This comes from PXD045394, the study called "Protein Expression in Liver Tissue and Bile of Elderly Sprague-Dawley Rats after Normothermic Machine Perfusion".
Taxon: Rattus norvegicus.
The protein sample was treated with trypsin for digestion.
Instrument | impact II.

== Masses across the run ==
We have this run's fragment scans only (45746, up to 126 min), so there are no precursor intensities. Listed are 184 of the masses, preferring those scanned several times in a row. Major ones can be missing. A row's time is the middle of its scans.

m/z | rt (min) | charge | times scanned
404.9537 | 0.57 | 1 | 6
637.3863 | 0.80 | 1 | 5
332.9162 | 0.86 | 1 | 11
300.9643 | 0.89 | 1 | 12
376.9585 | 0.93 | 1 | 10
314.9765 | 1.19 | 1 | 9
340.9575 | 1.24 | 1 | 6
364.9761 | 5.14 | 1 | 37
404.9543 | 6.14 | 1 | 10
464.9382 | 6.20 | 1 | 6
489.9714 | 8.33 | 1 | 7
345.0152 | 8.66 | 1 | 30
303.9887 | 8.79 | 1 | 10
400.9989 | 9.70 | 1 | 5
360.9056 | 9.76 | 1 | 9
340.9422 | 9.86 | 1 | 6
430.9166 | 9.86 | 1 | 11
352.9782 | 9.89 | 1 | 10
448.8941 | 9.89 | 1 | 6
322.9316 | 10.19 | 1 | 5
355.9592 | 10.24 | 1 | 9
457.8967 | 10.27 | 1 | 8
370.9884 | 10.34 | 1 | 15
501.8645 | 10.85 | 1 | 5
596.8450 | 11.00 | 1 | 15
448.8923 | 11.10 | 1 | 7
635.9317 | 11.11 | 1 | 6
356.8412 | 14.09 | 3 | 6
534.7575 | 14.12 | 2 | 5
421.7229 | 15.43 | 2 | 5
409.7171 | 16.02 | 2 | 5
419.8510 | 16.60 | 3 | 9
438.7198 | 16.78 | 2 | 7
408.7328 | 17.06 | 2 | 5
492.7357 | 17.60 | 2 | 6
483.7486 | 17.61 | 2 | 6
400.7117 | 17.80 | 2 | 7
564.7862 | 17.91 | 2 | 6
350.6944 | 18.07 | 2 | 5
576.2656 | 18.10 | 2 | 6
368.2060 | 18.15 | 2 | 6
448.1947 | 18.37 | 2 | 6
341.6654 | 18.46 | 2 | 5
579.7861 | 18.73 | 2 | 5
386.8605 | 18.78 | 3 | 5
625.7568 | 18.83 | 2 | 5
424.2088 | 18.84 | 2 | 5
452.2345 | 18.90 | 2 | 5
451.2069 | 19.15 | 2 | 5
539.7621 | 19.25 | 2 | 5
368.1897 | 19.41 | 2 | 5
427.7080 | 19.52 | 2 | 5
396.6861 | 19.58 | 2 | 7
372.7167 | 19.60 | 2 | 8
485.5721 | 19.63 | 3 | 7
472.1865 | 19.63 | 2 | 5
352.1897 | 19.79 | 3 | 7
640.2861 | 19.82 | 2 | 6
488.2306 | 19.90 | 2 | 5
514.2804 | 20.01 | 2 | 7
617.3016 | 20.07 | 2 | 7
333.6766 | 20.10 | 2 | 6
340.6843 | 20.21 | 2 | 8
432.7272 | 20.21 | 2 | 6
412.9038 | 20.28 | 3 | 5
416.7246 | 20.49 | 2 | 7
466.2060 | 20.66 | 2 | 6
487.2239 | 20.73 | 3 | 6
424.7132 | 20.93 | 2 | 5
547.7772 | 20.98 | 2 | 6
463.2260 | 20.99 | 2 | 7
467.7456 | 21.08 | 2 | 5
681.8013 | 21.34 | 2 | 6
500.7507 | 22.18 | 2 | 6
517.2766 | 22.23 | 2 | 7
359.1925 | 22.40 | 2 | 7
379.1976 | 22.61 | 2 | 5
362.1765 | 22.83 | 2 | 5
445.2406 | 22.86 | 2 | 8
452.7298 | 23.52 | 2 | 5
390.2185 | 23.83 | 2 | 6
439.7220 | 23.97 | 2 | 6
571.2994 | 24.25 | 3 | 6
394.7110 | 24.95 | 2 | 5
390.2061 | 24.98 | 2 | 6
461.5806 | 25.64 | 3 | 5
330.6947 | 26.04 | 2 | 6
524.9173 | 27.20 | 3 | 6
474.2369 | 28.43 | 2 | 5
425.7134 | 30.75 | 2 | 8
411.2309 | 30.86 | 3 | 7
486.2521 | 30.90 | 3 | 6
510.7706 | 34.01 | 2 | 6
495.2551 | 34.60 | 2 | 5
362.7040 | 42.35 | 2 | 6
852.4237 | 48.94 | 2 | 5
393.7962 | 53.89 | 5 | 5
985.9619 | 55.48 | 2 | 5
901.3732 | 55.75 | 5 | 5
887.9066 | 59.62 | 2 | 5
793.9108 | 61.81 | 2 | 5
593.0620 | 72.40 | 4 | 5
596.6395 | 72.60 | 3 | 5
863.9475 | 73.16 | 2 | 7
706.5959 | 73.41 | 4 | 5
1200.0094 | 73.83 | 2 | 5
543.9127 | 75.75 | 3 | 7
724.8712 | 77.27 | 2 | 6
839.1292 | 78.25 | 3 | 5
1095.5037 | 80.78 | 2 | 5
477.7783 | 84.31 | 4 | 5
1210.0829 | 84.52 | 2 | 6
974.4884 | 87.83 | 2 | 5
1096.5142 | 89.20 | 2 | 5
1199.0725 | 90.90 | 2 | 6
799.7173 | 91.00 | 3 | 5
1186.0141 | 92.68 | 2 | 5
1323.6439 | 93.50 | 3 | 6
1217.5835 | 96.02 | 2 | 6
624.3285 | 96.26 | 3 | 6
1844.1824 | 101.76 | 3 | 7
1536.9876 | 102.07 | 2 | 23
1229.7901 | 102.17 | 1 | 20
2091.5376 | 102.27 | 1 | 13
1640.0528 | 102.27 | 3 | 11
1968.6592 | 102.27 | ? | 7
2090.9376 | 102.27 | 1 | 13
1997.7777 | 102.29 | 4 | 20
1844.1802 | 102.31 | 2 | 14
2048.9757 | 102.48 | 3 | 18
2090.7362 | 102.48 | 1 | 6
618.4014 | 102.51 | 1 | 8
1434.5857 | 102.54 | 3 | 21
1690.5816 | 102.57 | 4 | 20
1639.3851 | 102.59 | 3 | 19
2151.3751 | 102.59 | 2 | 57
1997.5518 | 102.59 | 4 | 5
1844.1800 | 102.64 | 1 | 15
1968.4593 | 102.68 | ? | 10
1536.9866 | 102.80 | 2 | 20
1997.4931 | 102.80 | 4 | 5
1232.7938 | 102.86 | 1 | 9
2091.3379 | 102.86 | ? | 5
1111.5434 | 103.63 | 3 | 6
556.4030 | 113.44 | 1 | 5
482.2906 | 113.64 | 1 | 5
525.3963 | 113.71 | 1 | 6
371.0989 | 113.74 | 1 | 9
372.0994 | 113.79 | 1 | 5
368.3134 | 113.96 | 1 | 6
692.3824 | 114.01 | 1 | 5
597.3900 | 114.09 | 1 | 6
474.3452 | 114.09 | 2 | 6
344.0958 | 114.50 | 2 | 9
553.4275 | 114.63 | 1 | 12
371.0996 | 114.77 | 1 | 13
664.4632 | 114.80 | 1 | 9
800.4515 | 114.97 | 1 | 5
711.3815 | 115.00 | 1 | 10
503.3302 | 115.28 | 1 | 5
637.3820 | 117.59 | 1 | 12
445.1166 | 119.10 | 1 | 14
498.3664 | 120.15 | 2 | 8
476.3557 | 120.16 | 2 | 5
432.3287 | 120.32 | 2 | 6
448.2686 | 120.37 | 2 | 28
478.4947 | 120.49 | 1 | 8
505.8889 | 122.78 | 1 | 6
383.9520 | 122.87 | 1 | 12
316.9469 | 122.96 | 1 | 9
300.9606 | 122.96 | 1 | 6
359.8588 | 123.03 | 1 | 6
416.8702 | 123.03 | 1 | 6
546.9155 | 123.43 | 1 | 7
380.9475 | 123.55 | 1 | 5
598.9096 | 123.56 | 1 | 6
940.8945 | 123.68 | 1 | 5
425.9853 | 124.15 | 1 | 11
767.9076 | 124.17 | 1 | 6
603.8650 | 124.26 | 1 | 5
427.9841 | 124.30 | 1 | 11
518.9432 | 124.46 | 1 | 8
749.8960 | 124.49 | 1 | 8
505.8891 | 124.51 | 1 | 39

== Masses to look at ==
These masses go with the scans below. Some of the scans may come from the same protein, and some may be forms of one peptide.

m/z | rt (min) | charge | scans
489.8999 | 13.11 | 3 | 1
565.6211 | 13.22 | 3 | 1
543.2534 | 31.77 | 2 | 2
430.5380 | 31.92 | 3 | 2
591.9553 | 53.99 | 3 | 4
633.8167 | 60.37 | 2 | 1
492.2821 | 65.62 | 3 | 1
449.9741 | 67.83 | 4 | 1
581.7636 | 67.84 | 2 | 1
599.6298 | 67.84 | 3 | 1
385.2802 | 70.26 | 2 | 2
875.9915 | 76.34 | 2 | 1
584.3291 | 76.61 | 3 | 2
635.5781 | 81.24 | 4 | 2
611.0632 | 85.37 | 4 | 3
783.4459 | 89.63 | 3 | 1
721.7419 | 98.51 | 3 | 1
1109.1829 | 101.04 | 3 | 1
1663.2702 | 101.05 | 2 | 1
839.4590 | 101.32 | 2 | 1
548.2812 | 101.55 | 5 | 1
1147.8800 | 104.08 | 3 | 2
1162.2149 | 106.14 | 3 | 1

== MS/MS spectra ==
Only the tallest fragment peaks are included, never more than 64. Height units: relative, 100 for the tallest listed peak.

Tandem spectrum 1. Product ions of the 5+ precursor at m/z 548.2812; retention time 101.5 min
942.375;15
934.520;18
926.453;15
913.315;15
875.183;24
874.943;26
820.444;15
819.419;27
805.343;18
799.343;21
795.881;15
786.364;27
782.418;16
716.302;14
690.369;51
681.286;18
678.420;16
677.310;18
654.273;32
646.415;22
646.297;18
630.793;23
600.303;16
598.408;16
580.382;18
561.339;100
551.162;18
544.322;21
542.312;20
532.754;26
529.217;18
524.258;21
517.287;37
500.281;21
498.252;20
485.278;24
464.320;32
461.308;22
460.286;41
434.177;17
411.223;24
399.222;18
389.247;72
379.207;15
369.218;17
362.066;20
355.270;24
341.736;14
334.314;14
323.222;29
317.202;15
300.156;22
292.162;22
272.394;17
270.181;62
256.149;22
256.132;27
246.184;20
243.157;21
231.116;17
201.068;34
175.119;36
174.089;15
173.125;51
Explained peaks:
175.12	y1
389.25	y3
460.29	y4
561.34	y5
690.37	y6
716.30	b6
819.42	y7-H2O
786.36	b14-H2O++
270.18	internal-AVV
399.22	internal-DLAV
What it could be:
* VKEDEDDKTVMDLAVVLFETATLR (prob. 0.90)
From: Endoplasmin (Hsp90b1, Q66HD0)

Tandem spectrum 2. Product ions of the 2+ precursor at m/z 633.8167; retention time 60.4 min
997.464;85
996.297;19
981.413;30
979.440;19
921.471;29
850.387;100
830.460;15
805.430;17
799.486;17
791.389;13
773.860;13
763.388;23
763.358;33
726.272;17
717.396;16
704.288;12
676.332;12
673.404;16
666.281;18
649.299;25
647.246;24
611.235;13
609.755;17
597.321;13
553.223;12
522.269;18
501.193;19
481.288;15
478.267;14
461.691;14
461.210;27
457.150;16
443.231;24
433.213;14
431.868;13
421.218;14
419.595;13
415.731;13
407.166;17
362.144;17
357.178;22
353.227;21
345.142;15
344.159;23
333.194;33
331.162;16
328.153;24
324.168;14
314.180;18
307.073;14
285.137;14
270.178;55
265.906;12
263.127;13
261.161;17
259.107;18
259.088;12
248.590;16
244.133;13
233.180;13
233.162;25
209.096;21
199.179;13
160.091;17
Explained peaks:
333.19	y2
763.36	y6
850.39	y7
997.46	y8
270.18	b3
979.44	y8-H2O
259.11	internal-SNG
What it could be:
* GVIFSNGMQWK (prob. 0.50)
From: Cytochrome P450 2C11 (Cyp2c11, P08683), if the peptide is right

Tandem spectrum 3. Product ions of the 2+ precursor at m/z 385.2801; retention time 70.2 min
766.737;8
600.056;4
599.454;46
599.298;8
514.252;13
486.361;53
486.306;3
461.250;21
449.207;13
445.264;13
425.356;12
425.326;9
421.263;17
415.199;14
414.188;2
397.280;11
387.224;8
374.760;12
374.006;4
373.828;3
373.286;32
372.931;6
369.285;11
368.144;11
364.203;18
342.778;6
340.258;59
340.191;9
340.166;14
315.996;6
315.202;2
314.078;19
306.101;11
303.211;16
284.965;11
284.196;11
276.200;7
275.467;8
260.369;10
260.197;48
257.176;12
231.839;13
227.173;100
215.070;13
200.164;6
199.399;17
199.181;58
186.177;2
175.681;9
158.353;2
Explained peaks:
260.20	y2
373.29	y3
486.36	y4
599.45	y5
284.20	b3
397.28	b4
369.29	a4
340.26	internal-LLL
What it could be:
* GLLLLLK (prob. 0.90)
From: Cytochrome P450 2C11 (Cyp2c11, P08683) (or a close relative)

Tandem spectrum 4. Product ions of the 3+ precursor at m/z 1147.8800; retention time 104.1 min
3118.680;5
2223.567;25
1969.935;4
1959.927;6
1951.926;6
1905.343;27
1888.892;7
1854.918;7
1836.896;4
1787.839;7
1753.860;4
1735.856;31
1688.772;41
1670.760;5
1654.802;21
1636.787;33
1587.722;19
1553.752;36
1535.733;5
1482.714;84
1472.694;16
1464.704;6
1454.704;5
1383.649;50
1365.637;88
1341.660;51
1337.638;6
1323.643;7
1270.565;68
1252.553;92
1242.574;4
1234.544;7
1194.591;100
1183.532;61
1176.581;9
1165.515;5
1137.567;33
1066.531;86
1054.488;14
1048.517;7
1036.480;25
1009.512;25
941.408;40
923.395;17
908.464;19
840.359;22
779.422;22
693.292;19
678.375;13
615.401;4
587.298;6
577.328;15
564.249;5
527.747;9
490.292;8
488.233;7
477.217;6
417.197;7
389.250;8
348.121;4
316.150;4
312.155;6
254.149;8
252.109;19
Explained peaks:
389.25	y3
490.29	y4
577.33	y5
678.38	y6
779.42	y7
908.46	y8
1009.51	y9
1066.53	y10
1137.57	y11
1194.59	y12
1341.66	y13
1472.69	y14
1587.72	y15
1688.77	y16
1787.84	y17
1888.89	y18
1959.93	y19
252.11	b2
477.22	b4
564.25	b5
693.29	b6
840.36	b7
941.41	b8
1054.49	b9
527.75	b9++
1183.53	b10
1270.57	b11
1383.65	b12
1482.71	b13
1553.75	b14
1654.80	b15
1753.86	b16
1854.92	b17
1969.94	b18
1048.52	y10-H2O
1176.58	y12-H2O
1323.64	y13-H2O
1670.76	y16-H2O
923.40	b8-H2O
1036.48	b9-H2O
1165.52	b10-H2O
1252.55	b11-H2O
1365.64	b12-H2O
1464.70	b13-H2O
1535.73	b14-H2O
1636.79	b15-H2O
1735.86	b16-H2O
1836.90	b17-H2O
1951.93	b18-H2O
1242.57	a11
316.15	internal-VTD
348.12	internal-TDM
417.20	internal-TVTD
What it could be:
* HNPQSEFTLESLVATVTDMFGAGTETTSTTLR (prob. 0.99)
From: Cytochrome P450 2C11 (Cyp2c11, P08683)

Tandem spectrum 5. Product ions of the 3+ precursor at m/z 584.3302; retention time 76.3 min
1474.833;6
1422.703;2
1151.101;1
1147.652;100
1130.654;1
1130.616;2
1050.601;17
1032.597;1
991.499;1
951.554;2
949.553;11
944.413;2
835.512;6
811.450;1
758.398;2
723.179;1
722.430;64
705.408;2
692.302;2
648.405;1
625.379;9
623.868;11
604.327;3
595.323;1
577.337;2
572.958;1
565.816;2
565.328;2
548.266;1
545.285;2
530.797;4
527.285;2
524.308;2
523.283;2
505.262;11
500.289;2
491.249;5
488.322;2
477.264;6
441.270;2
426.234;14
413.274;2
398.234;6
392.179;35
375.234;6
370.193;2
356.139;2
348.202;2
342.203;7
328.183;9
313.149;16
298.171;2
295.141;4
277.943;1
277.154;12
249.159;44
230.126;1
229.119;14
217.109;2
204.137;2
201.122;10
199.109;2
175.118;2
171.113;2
Explained peaks:
175.12	y1
375.23	y3
488.32	y4
625.38	y5
722.43	y6
835.51	y7
949.55	y8
1050.60	y9
1147.65	y10
623.87	y11++
1474.83	y13
277.15	b2
392.18	b3
505.26	b4
604.33	b5
705.41	y6-NH3
1032.60	y9-H2O
1130.62	y10-NH3
565.33	y10-H2O++
565.82	y10-NH3++
249.16	a2
171.11	internal-PT-CO
199.11	internal-PT
201.12	internal-VT
229.12	internal-ID
295.14	internal-PTN-H2O
313.15	internal-PTN
328.18	internal-DLV
342.20	internal-IDL
348.20	internal-LPH
426.23	internal-PTNL
441.27	internal-IDLV
523.28	internal-PTNLP
What it could be:
* YIDLVPTNLPHLVTR (prob. 0.99)
From: Cytochrome P450 2C11 (Cyp2c11, P08683)

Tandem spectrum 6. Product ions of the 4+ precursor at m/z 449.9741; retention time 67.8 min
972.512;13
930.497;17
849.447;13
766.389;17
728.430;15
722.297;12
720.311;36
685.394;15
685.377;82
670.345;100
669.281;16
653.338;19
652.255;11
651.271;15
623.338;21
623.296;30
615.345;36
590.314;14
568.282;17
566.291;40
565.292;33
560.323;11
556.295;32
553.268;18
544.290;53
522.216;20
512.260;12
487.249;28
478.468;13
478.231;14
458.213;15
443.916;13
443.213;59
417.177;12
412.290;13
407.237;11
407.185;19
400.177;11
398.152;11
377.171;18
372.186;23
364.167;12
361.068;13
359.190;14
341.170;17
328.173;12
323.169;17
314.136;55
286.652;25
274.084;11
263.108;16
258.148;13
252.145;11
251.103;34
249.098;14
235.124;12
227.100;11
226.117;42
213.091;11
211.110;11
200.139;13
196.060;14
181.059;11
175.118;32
Explained peaks:
175.12	y1
443.21	y3
556.30	y4
670.35	y5
930.50	y7
512.26	y12+++
263.11	b2
669.28	b5
766.39	y6-NH3
651.27	b5-H2O
652.26	b5-NH3
522.22	internal-DYKD
What it could be:
* FDYKDPTFLNLMHR (prob. 0.99)
From: Cytochrome P450 2C11 (Cyp2c11, P08683)
Probably co-isolated: HTHPVLYLFYEDIKENPK (5+, m/z 449.43): y4 487.25, y5 615.35, b6 685.38, y6 728.43

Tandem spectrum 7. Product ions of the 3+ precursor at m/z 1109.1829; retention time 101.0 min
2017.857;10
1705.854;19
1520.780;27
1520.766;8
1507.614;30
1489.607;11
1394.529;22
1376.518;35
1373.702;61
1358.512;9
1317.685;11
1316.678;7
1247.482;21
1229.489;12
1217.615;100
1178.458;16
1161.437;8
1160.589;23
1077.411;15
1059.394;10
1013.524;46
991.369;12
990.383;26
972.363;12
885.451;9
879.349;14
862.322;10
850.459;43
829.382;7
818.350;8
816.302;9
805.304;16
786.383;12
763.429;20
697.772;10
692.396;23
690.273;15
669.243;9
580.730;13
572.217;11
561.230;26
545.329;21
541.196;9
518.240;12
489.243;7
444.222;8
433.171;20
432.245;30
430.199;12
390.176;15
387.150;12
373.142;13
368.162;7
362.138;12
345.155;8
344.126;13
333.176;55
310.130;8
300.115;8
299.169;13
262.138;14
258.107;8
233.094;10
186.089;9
Explained peaks:
262.14	y2
333.18	y3
432.25	y4
545.33	y5
692.40	y6
763.43	y7
850.46	y8
1013.52	y9
1160.59	y10
1217.62	y11
1316.68	y12
1373.70	y13
1520.78	y14
1705.85	y16
233.09	b2
362.14	b3
433.17	b4
561.23	b5
690.27	b6
805.30	b7
862.32	b8
990.38	b9
1077.41	b10
1178.46	b11
1394.53	b13
1507.61	b14
344.13	b3-H2O
972.36	b9-H2O
1059.39	b10-H2O
1161.44	b11-NH3
1247.48	b12-H2O
1376.52	b13-H2O
1489.61	b14-H2O
186.09	internal-GQ
258.11	internal-QE
299.17	internal-IGQ
390.18	internal-GQFG
1317.69	y12 isotope
What it could be:
* MTEAQEDGQSTSELIGQFGVGFYSAFLVADK (prob. 0.99)
From: Endoplasmin (Hsp90b1, Q66HD0)

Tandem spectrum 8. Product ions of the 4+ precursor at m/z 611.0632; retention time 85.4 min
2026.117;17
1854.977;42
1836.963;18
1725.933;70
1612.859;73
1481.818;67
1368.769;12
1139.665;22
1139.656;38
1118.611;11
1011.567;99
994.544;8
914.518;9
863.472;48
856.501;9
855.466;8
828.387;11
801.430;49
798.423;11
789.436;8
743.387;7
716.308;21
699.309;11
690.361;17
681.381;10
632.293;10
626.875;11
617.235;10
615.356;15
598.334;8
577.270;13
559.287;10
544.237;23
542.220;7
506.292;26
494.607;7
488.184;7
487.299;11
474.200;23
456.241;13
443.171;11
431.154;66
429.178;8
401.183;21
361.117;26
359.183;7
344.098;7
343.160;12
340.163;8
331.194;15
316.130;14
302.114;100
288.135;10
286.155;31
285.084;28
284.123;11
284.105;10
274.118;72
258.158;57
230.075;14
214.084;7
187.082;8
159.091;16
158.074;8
Explained peaks:
331.19	y3
487.30	y4
615.36	y5
801.43	y6
914.52	y7
1011.57	y8
506.29	y8++
1139.67	y9
626.88	y10++
1481.82	y12
494.61	y12+++
1612.86	y13
1725.93	y14
863.47	y14++
1854.98	y15
286.16	b2
401.18	b3
716.31	b5
598.33	y5-NH3
994.54	y8-NH3
798.42	y13-NH3++
1836.96	y15-H2O
258.16	a2
230.08	internal-ND
274.12	internal-WD-CO
288.14	internal-WE-CO
302.11	internal-WD
316.13	internal-WE
343.16	internal-NDI
361.12	internal-MND
431.15	internal-DWE
474.20	internal-LMND
544.24	internal-DWEL
617.24	internal-WDWE
681.38	internal-PIWQR
159.09	imm W
What it could be:
* VWDWELMNDIKPIWQRPSK (prob. 0.99)
From: Endoplasmin (Hsp90b1, Q66HD0)

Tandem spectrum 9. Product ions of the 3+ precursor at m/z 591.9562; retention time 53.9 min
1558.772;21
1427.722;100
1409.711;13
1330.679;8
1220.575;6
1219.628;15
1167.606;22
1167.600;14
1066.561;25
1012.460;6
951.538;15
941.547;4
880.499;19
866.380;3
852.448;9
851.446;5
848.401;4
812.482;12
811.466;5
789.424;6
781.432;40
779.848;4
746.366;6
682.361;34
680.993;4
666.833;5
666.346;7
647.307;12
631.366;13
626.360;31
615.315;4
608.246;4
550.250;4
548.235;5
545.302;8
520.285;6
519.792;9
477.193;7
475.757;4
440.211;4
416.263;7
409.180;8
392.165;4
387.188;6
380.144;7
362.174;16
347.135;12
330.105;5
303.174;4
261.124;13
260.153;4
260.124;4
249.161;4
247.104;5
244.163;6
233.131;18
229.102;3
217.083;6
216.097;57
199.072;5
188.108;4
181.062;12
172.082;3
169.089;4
Explained peaks:
303.17	y2
416.26	y3
545.30	y4
682.36	y5
781.43	y6
880.50	y7
951.54	y8
1066.56	y9
1167.61	y10
1330.68	y11
1427.72	y12
1558.77	y13
216.10	b2
347.14	b3
1409.71	y12-H2O
199.07	b2-NH3
330.11	b3-NH3
217.08	internal-TD
229.10	internal-MP
261.12	internal-PY
380.14	internal-YTD
387.19	internal-TDAV
392.17	internal-MPY
477.19	internal-PYTD
548.24	internal-PYTDA
What it could be:
* SQMPYTDAVVHEIQR (prob. 0.99)
From: Cytochrome P450 2C11 (Cyp2c11, P08683)

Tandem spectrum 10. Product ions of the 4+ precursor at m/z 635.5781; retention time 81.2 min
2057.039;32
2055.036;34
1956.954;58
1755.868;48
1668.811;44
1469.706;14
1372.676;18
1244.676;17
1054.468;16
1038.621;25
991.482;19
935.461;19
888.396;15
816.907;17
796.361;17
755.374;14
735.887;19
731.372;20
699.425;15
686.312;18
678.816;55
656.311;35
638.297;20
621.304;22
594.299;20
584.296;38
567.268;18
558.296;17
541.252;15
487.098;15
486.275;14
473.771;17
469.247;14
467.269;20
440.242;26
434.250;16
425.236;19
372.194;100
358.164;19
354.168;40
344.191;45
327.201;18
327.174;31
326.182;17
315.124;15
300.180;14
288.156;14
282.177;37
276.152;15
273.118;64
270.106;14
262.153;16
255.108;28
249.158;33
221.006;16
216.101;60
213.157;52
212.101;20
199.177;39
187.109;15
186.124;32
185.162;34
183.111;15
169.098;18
Explained peaks:
276.15	y2
187.11	y3++
584.30	y5
731.37	y6
1668.81	y14
1755.87	y15
2055.04	y18
273.12	b3
372.19	b4
469.25	y4-H2O
567.27	y5-NH3
255.11	b3-H2O
467.27	b5-H2O
344.19	a4
288.16	internal-SLS
327.20	internal-NVI
What it could be:
* GTNVIVSLSSILHDDKEFPNPEK (prob. 0.90)
From: Cytochrome P450 2C11 (Cyp2c11, P08683)

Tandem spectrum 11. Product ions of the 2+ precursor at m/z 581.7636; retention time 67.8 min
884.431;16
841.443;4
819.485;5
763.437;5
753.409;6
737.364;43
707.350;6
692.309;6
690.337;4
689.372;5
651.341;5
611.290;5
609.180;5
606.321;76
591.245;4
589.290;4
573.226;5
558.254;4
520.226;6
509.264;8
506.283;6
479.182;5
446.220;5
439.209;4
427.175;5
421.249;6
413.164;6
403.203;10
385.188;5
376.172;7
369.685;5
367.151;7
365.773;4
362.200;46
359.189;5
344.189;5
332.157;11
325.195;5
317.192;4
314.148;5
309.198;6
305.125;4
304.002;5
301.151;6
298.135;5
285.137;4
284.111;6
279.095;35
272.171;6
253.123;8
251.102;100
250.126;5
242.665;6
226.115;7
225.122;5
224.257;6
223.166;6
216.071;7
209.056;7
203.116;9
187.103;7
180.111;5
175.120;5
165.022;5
Explained peaks:
362.20	y4
509.26	y5
606.32	y6
737.36	y7
884.43	y8
279.10	b2
187.10	y2-NH3
344.19	y4-H2O
589.29	y6-NH3
251.10	a2
314.15	internal-PFS-H2O
332.16	internal-PFS
What it could be:
* DYFMPFSAGK (prob. 0.99)
From: Cytochrome P450 2C11 (Cyp2c11, P08683) (or a close relative)

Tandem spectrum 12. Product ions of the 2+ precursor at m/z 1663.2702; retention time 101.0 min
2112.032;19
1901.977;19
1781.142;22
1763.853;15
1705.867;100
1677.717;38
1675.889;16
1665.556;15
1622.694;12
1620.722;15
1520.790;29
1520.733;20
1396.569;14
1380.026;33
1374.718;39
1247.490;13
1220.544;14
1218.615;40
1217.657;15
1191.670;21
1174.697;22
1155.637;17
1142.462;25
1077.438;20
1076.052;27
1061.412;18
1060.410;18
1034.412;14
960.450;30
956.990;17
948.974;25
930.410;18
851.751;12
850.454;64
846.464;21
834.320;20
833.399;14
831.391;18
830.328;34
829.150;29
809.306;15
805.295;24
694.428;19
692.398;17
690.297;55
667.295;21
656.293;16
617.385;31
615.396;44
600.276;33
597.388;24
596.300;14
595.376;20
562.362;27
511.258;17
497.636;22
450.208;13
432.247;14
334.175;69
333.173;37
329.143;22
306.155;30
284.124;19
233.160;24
Same neutral mass as scan 7, at another charge and at about the same time. Recurring here: that scan's b7, y3, y4, y6, y8, y14 and y16.
Explained peaks:
333.17	y3
432.25	y4
692.40	y6
850.45	y8
1520.79	y14
1705.87	y16
805.30	b7
1620.72	b15
1677.72	b16
1060.41	b10-NH3
1247.49	b12-H2O
1061.41	b10-NH3 isotope
What it could be:
* MTEAQEDGQSTSELIGQFGVGFYSAFLVADK (prob. 0.90)
From: Endoplasmin (Hsp90b1, Q66HD0)

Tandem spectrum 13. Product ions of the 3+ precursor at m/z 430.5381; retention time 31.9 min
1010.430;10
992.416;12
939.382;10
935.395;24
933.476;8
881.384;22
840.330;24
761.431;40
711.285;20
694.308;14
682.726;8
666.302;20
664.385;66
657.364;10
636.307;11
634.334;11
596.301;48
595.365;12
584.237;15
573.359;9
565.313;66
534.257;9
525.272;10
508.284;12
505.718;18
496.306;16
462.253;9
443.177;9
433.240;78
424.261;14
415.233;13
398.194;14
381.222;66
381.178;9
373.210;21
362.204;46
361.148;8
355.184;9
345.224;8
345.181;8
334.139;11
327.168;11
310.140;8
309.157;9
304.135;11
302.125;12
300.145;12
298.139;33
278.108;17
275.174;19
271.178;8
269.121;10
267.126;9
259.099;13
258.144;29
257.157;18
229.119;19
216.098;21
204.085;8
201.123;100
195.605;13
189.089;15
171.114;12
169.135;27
Explained peaks:
275.17	y2
362.20	y3
433.24	y4
596.30	y5
229.12	b2
694.31	b6
258.14	y2-NH3
345.18	y3-NH3
415.23	y4-H2O
298.14	b3-H2O
840.33	b7-NH3
201.12	a2
What it could be:
* DISTNYYASQK (prob. 0.99)
From: Endoplasmin (Hsp90b1, Q66HD0)

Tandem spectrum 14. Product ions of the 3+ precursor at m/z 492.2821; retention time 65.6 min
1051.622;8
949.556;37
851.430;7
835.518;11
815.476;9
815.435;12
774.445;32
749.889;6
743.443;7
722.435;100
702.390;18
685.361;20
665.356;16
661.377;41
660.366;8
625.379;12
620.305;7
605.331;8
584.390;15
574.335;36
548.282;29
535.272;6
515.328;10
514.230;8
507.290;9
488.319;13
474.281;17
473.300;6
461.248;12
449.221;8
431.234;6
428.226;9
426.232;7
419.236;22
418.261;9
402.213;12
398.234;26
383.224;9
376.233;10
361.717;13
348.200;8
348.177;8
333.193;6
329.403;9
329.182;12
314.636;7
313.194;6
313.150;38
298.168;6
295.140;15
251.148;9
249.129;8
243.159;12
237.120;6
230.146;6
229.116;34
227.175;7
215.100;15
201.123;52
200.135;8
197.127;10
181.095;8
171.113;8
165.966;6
Relative to scan 5, the neutral mass is about 276.14 Da lighter. Recurring here: that scan's y4, y5, y6, y7 and y8. Shifted by that mass: that scan's b4 to 229.12 (b2 here).
Explained peaks:
488.32	y4
625.38	y5
313.19	y5++
722.44	y6
361.72	y6++
835.52	y7
418.26	y7++
949.56	y8
574.34	y10++
383.22	y10+++
229.12	b2
201.12	a2
295.14	internal-PTN-H2O
313.15	internal-PTN
329.18	internal-TNL
348.20	internal-LPH
426.23	internal-PTNL
What it could be:
* DLVPTNLPHLVTR (prob. 0.99)
From: Cytochrome P450 2C11 (Cyp2c11, P08683)

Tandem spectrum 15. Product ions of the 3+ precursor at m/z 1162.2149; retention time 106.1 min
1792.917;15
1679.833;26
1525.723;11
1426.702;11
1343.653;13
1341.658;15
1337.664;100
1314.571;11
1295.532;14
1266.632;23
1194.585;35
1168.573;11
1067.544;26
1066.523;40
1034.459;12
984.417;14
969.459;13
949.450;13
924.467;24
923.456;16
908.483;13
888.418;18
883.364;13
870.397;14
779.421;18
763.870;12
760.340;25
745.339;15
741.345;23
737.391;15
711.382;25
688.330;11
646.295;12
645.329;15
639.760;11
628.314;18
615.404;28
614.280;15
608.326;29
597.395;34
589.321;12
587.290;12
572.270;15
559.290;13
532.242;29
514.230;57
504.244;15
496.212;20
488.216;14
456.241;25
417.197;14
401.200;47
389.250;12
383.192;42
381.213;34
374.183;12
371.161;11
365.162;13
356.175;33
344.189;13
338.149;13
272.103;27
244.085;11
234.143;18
Explained peaks:
389.25	y3
779.42	y7
1066.52	y10
1194.59	y12
1341.66	y13
883.36	b7
984.42	b8
1525.72	b13
949.45	b17++
381.21	y7-H2O++
What it could be:
* (carb)-HNPQSEFTLESLVATVTDMFGAGTETTSTTLR (prob. 0.35)
From: Cytochrome P450 2C11 (Cyp2c11, P08683), if the peptide is right

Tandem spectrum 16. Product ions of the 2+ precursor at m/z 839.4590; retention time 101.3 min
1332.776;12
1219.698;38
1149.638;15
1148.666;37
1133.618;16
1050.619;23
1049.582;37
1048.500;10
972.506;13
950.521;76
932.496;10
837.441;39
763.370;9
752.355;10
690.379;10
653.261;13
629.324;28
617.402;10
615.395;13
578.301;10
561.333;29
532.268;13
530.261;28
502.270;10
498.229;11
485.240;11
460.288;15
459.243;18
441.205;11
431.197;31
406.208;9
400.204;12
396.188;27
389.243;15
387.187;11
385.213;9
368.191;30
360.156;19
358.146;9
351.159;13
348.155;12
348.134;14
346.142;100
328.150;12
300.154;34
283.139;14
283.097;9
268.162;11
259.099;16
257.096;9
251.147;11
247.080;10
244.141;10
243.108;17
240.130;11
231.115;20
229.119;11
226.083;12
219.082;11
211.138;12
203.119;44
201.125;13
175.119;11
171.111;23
Relative to scan 1, the neutral mass is about 1059.47 Da lighter. The peaks in common include that scan's y1, y3, y4, y5 and y6.
Explained peaks:
175.12	y1
389.24	y3
460.29	y4
561.33	y5
690.38	y6
837.44	y7
950.52	y8
1049.58	y9
1148.67	y10
1219.70	y11
1332.78	y12
231.12	b2
346.14	b3
530.26	b5
629.32	b6
203.12	a2
502.27	a5
171.11	internal-AV
229.12	internal-DL
300.15	internal-DLA
360.16	internal-MDL
431.20	internal-MDLA
What it could be:
* VMDLAVVLFETATLR (prob. 0.99)
From: Endoplasmin (Hsp90b1, Q66HD0)

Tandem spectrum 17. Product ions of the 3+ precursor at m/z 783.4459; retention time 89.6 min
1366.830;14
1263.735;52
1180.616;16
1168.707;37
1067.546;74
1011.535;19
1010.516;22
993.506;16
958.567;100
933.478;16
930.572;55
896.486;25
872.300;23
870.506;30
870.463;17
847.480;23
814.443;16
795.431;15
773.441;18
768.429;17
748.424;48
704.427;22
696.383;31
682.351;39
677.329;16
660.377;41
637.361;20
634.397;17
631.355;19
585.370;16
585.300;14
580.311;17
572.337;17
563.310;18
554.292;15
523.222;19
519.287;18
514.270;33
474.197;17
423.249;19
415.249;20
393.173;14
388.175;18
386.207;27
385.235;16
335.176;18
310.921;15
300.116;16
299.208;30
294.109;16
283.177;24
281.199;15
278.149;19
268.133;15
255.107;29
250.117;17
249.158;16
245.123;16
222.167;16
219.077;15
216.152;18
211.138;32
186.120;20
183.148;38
Explained peaks:
278.15	y2
554.29	y4
682.35	y5
795.43	y6
896.49	y7
1010.52	y8
1067.55	y9
1180.62	y10
186.12	b2
299.21	b3
748.42	b8
423.25	b9++
958.57	b10
1168.71	b12
993.51	y8-NH3
281.20	b3-H2O
768.43	b16-H2O++
563.31	internal-PGPTPL
What it could be:
* GKLPPGPTPLPIIGNTLQIYMK (prob. 0.99)
From: Cytochrome P450 2C11 (Cyp2c11, P08683)

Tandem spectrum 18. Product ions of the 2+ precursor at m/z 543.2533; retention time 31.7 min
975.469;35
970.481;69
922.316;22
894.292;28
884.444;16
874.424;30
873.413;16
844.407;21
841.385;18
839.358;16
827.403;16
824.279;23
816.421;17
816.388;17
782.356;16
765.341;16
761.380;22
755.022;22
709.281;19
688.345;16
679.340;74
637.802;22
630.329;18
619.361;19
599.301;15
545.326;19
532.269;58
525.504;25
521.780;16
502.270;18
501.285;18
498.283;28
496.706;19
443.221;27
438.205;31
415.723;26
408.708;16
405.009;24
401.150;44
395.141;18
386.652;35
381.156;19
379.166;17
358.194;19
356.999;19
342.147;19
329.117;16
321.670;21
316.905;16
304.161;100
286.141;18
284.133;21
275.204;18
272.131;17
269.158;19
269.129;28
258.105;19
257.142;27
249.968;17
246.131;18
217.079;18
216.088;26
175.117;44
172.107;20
Explained peaks:
175.12	y1
304.16	y2
532.27	y4
679.34	y5
816.39	y6
408.71	y6++
873.41	y7
970.48	y8
782.36	b7
What it could be:
* DPGHFLDER (prob. 0.99)
From: Cytochrome P450 2C11 (Cyp2c11, P08683)

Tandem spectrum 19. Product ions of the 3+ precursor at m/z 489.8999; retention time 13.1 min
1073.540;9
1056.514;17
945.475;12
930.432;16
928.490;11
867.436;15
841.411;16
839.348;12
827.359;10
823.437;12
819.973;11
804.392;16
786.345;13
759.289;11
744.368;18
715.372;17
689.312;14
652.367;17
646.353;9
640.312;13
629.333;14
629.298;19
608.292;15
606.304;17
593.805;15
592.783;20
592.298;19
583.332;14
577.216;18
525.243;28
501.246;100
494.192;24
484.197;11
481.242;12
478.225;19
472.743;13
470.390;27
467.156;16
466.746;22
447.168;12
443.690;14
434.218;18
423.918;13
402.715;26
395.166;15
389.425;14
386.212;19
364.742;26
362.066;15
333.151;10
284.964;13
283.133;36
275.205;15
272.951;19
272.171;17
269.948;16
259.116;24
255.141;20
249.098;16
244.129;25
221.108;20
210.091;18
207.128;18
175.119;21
Explained peaks:
175.12	y1
272.17	y2
386.21	y3
501.25	y4
629.33	y5
744.37	y6
472.74	y8++
1073.54	y9
395.17	b3
839.35	b7
255.14	y2-NH3
1056.51	y9-NH3
592.30	y10-H2O++
592.78	y10-NH3++
249.10	b2-H2O
What it could be:
* EHQESLDKDNPR (prob. 0.99)
From: Cytochrome P450 2C11 (Cyp2c11, P08683)

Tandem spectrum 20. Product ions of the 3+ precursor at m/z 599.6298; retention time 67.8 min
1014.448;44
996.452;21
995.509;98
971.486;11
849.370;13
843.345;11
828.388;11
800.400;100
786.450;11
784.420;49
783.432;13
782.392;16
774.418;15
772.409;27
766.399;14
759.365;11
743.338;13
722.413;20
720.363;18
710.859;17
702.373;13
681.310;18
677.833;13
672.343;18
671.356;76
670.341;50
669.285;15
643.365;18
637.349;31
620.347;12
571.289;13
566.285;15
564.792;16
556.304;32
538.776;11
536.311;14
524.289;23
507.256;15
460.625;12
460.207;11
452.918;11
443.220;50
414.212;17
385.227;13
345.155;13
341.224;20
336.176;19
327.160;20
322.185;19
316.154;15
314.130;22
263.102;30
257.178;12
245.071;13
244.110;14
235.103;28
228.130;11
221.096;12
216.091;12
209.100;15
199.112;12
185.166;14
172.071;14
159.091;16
Same neutral mass as scan 6, in a different charge state and at about the same time. Recurring here: scan 6's b2, b5, y3, y4 and y5.
Explained peaks:
443.22	y3
556.30	y4
670.34	y5
783.43	y6
564.79	y9++
263.10	b2
669.29	b5
1014.45	b8
677.83	b11++
327.16	y5-NH3++
766.40	y6-NH3
849.37	b7-H2O
996.45	b8-H2O
What it could be:
* FDYKDPTFLNLMHR (prob. 0.90)
From: Cytochrome P450 2C11 (Cyp2c11, P08683)

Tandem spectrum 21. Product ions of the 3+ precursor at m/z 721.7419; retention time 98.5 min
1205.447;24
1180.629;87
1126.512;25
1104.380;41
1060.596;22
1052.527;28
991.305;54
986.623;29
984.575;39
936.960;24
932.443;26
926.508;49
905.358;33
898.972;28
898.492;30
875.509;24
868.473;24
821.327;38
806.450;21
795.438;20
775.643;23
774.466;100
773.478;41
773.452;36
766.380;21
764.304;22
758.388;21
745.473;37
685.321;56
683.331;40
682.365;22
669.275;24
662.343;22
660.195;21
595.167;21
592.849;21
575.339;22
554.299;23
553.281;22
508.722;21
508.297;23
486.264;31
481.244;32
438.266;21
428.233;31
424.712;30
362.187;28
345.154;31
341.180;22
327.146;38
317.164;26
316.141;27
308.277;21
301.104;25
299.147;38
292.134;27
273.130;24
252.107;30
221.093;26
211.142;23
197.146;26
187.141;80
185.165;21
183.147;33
Relative to scan 17, this peptide measures about 185.11 Da lighter. Recurring here: that scan's y4, y5, y6 and y10. Shifted by that mass: that scan's b10 to 773.45 (b8 here).
Explained peaks:
554.30	y4
682.37	y5
795.44	y6
1180.63	y10
211.14	b2
773.45	b8
183.15	a2
What it could be:
* LPPGPTPLPIIGNTLQIYMK (prob. 0.90)
From: Cytochrome P450 2C11 (Cyp2c11, P08683)

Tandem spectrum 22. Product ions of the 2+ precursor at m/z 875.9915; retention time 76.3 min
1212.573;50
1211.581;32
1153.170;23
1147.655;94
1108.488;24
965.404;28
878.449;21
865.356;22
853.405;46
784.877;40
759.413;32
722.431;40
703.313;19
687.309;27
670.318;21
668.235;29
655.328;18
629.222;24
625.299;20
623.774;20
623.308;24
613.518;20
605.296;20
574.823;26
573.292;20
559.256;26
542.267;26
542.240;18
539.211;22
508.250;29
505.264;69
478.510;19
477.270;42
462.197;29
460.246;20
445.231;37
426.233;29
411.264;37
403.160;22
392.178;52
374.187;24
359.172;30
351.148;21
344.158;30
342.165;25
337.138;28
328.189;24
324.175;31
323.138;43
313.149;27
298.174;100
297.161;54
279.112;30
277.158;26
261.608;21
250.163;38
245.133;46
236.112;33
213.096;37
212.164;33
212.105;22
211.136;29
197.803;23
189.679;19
The same neutral mass as scan 5, at another charge and at about the same time. Recurring here: scan 5's b2, b3, b4, y6 and y10.
Explained peaks:
722.43	y6
1147.66	y10
277.16	b2
392.18	b3
505.26	b4
477.27	a4
What it could be:
* YIDLVPTNLPHLVTR (prob. 0.90)
From: Cytochrome P450 2C11 (Cyp2c11, P08683)

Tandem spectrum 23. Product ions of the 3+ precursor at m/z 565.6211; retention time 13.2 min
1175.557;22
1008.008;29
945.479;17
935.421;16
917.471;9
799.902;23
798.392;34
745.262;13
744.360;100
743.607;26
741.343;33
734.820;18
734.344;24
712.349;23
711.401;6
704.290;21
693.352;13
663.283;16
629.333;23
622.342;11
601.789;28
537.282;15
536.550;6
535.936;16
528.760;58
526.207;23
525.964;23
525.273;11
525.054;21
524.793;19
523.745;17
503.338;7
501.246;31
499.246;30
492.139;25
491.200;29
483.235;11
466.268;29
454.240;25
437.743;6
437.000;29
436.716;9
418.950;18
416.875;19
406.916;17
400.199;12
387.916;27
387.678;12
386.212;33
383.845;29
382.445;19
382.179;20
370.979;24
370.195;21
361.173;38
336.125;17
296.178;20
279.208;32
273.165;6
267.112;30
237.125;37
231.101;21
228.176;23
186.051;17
Compared with scan 19, this peptide measures about 227.16 Da heavier. The peaks in common include that scan's y3, y4, y5 and y6. Shifted by that mass: that scan's b3 to 622.34 (b5 here).
Explained peaks:
386.21	y3
501.25	y4
629.33	y5
744.36	y6
734.34	y12++
798.39	y13++
622.34	b5
712.35	b12++
483.24	y4-H2O
528.76	y9-NH3++
What it could be:
* VKEHQESLDKDNPR (prob. 0.99)
From: Cytochrome P450 2C11 (Cyp2c11, P08683)

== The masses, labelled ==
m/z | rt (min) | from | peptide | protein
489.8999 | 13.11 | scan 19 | EHQESLDKDNPR | Cyp2c11
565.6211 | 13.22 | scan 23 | VKEHQESLDKDNPR | Cyp2c11
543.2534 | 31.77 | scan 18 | DPGHFLDER | Cyp2c11
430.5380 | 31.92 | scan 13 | DISTNYYASQK | Hsp90b1
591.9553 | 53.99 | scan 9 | SQMPYTDAVVHEIQR | Cyp2c11
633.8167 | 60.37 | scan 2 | GVIFSNGMQWK (uncertain) | Cyp2c11, if the peptide is right
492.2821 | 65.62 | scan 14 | DLVPTNLPHLVTR | Cyp2c11
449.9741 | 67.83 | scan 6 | FDYKDPTFLNLMHR | Cyp2c11
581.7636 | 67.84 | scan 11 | DYFMPFSAGK | Cyp2c11 (or a close relative)
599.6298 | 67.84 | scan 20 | FDYKDPTFLNLMHR | Cyp2c11
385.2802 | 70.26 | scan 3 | GLLLLLK | Cyp2c11 (or a close relative)
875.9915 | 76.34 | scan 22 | YIDLVPTNLPHLVTR | Cyp2c11
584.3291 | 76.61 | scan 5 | YIDLVPTNLPHLVTR | Cyp2c11
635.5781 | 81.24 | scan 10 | GTNVIVSLSSILHDDKEFPNPEK | Cyp2c11
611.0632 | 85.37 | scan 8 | VWDWELMNDIKPIWQRPSK | Hsp90b1
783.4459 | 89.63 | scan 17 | GKLPPGPTPLPIIGNTLQIYMK | Cyp2c11
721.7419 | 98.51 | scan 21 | LPPGPTPLPIIGNTLQIYMK | Cyp2c11
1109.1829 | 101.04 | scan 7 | MTEAQEDGQSTSELIGQFGVGFYSAFLVADK | Hsp90b1
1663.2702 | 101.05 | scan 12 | MTEAQEDGQSTSELIGQFGVGFYSAFLVADK | Hsp90b1
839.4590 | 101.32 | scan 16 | VMDLAVVLFETATLR | Hsp90b1
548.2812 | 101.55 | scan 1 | VKEDEDDKTVMDLAVVLFETATLR | Hsp90b1
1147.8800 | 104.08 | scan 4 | HNPQSEFTLESLVATVTDMFGAGTETTSTTLR | Cyp2c11
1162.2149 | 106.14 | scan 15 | (carb)-HNPQSEFTLESLVATVTDMFGAGTETTSTTLR (only a guess) | Cyp2c11, if the peptide is right

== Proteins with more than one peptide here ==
- Scans 1, 7, 8, 12, 13 and 16: 5 peptides of Endoplasmin (Hsp90b1, Q66HD0). These scans cover residues 178-208, 330-348, 672-682 and 701-724 of its 804 residues.
- Scans 3, 4, 5, 6, 9, 10, 11, 14, 17, 18, 19, 20, 21, 22 and 23: 13 peptides of Cytochrome P450 2C11 (Cyp2c11, P08683). These scans cover residues 27-48, 187-200, 248-261, 276-307, 309-315, 343-372, 384-406, 408-416 and 423-432 of its 500 residues. 2 of the peptides could also come from a close relative. Scans 2 and 15 may belong here too.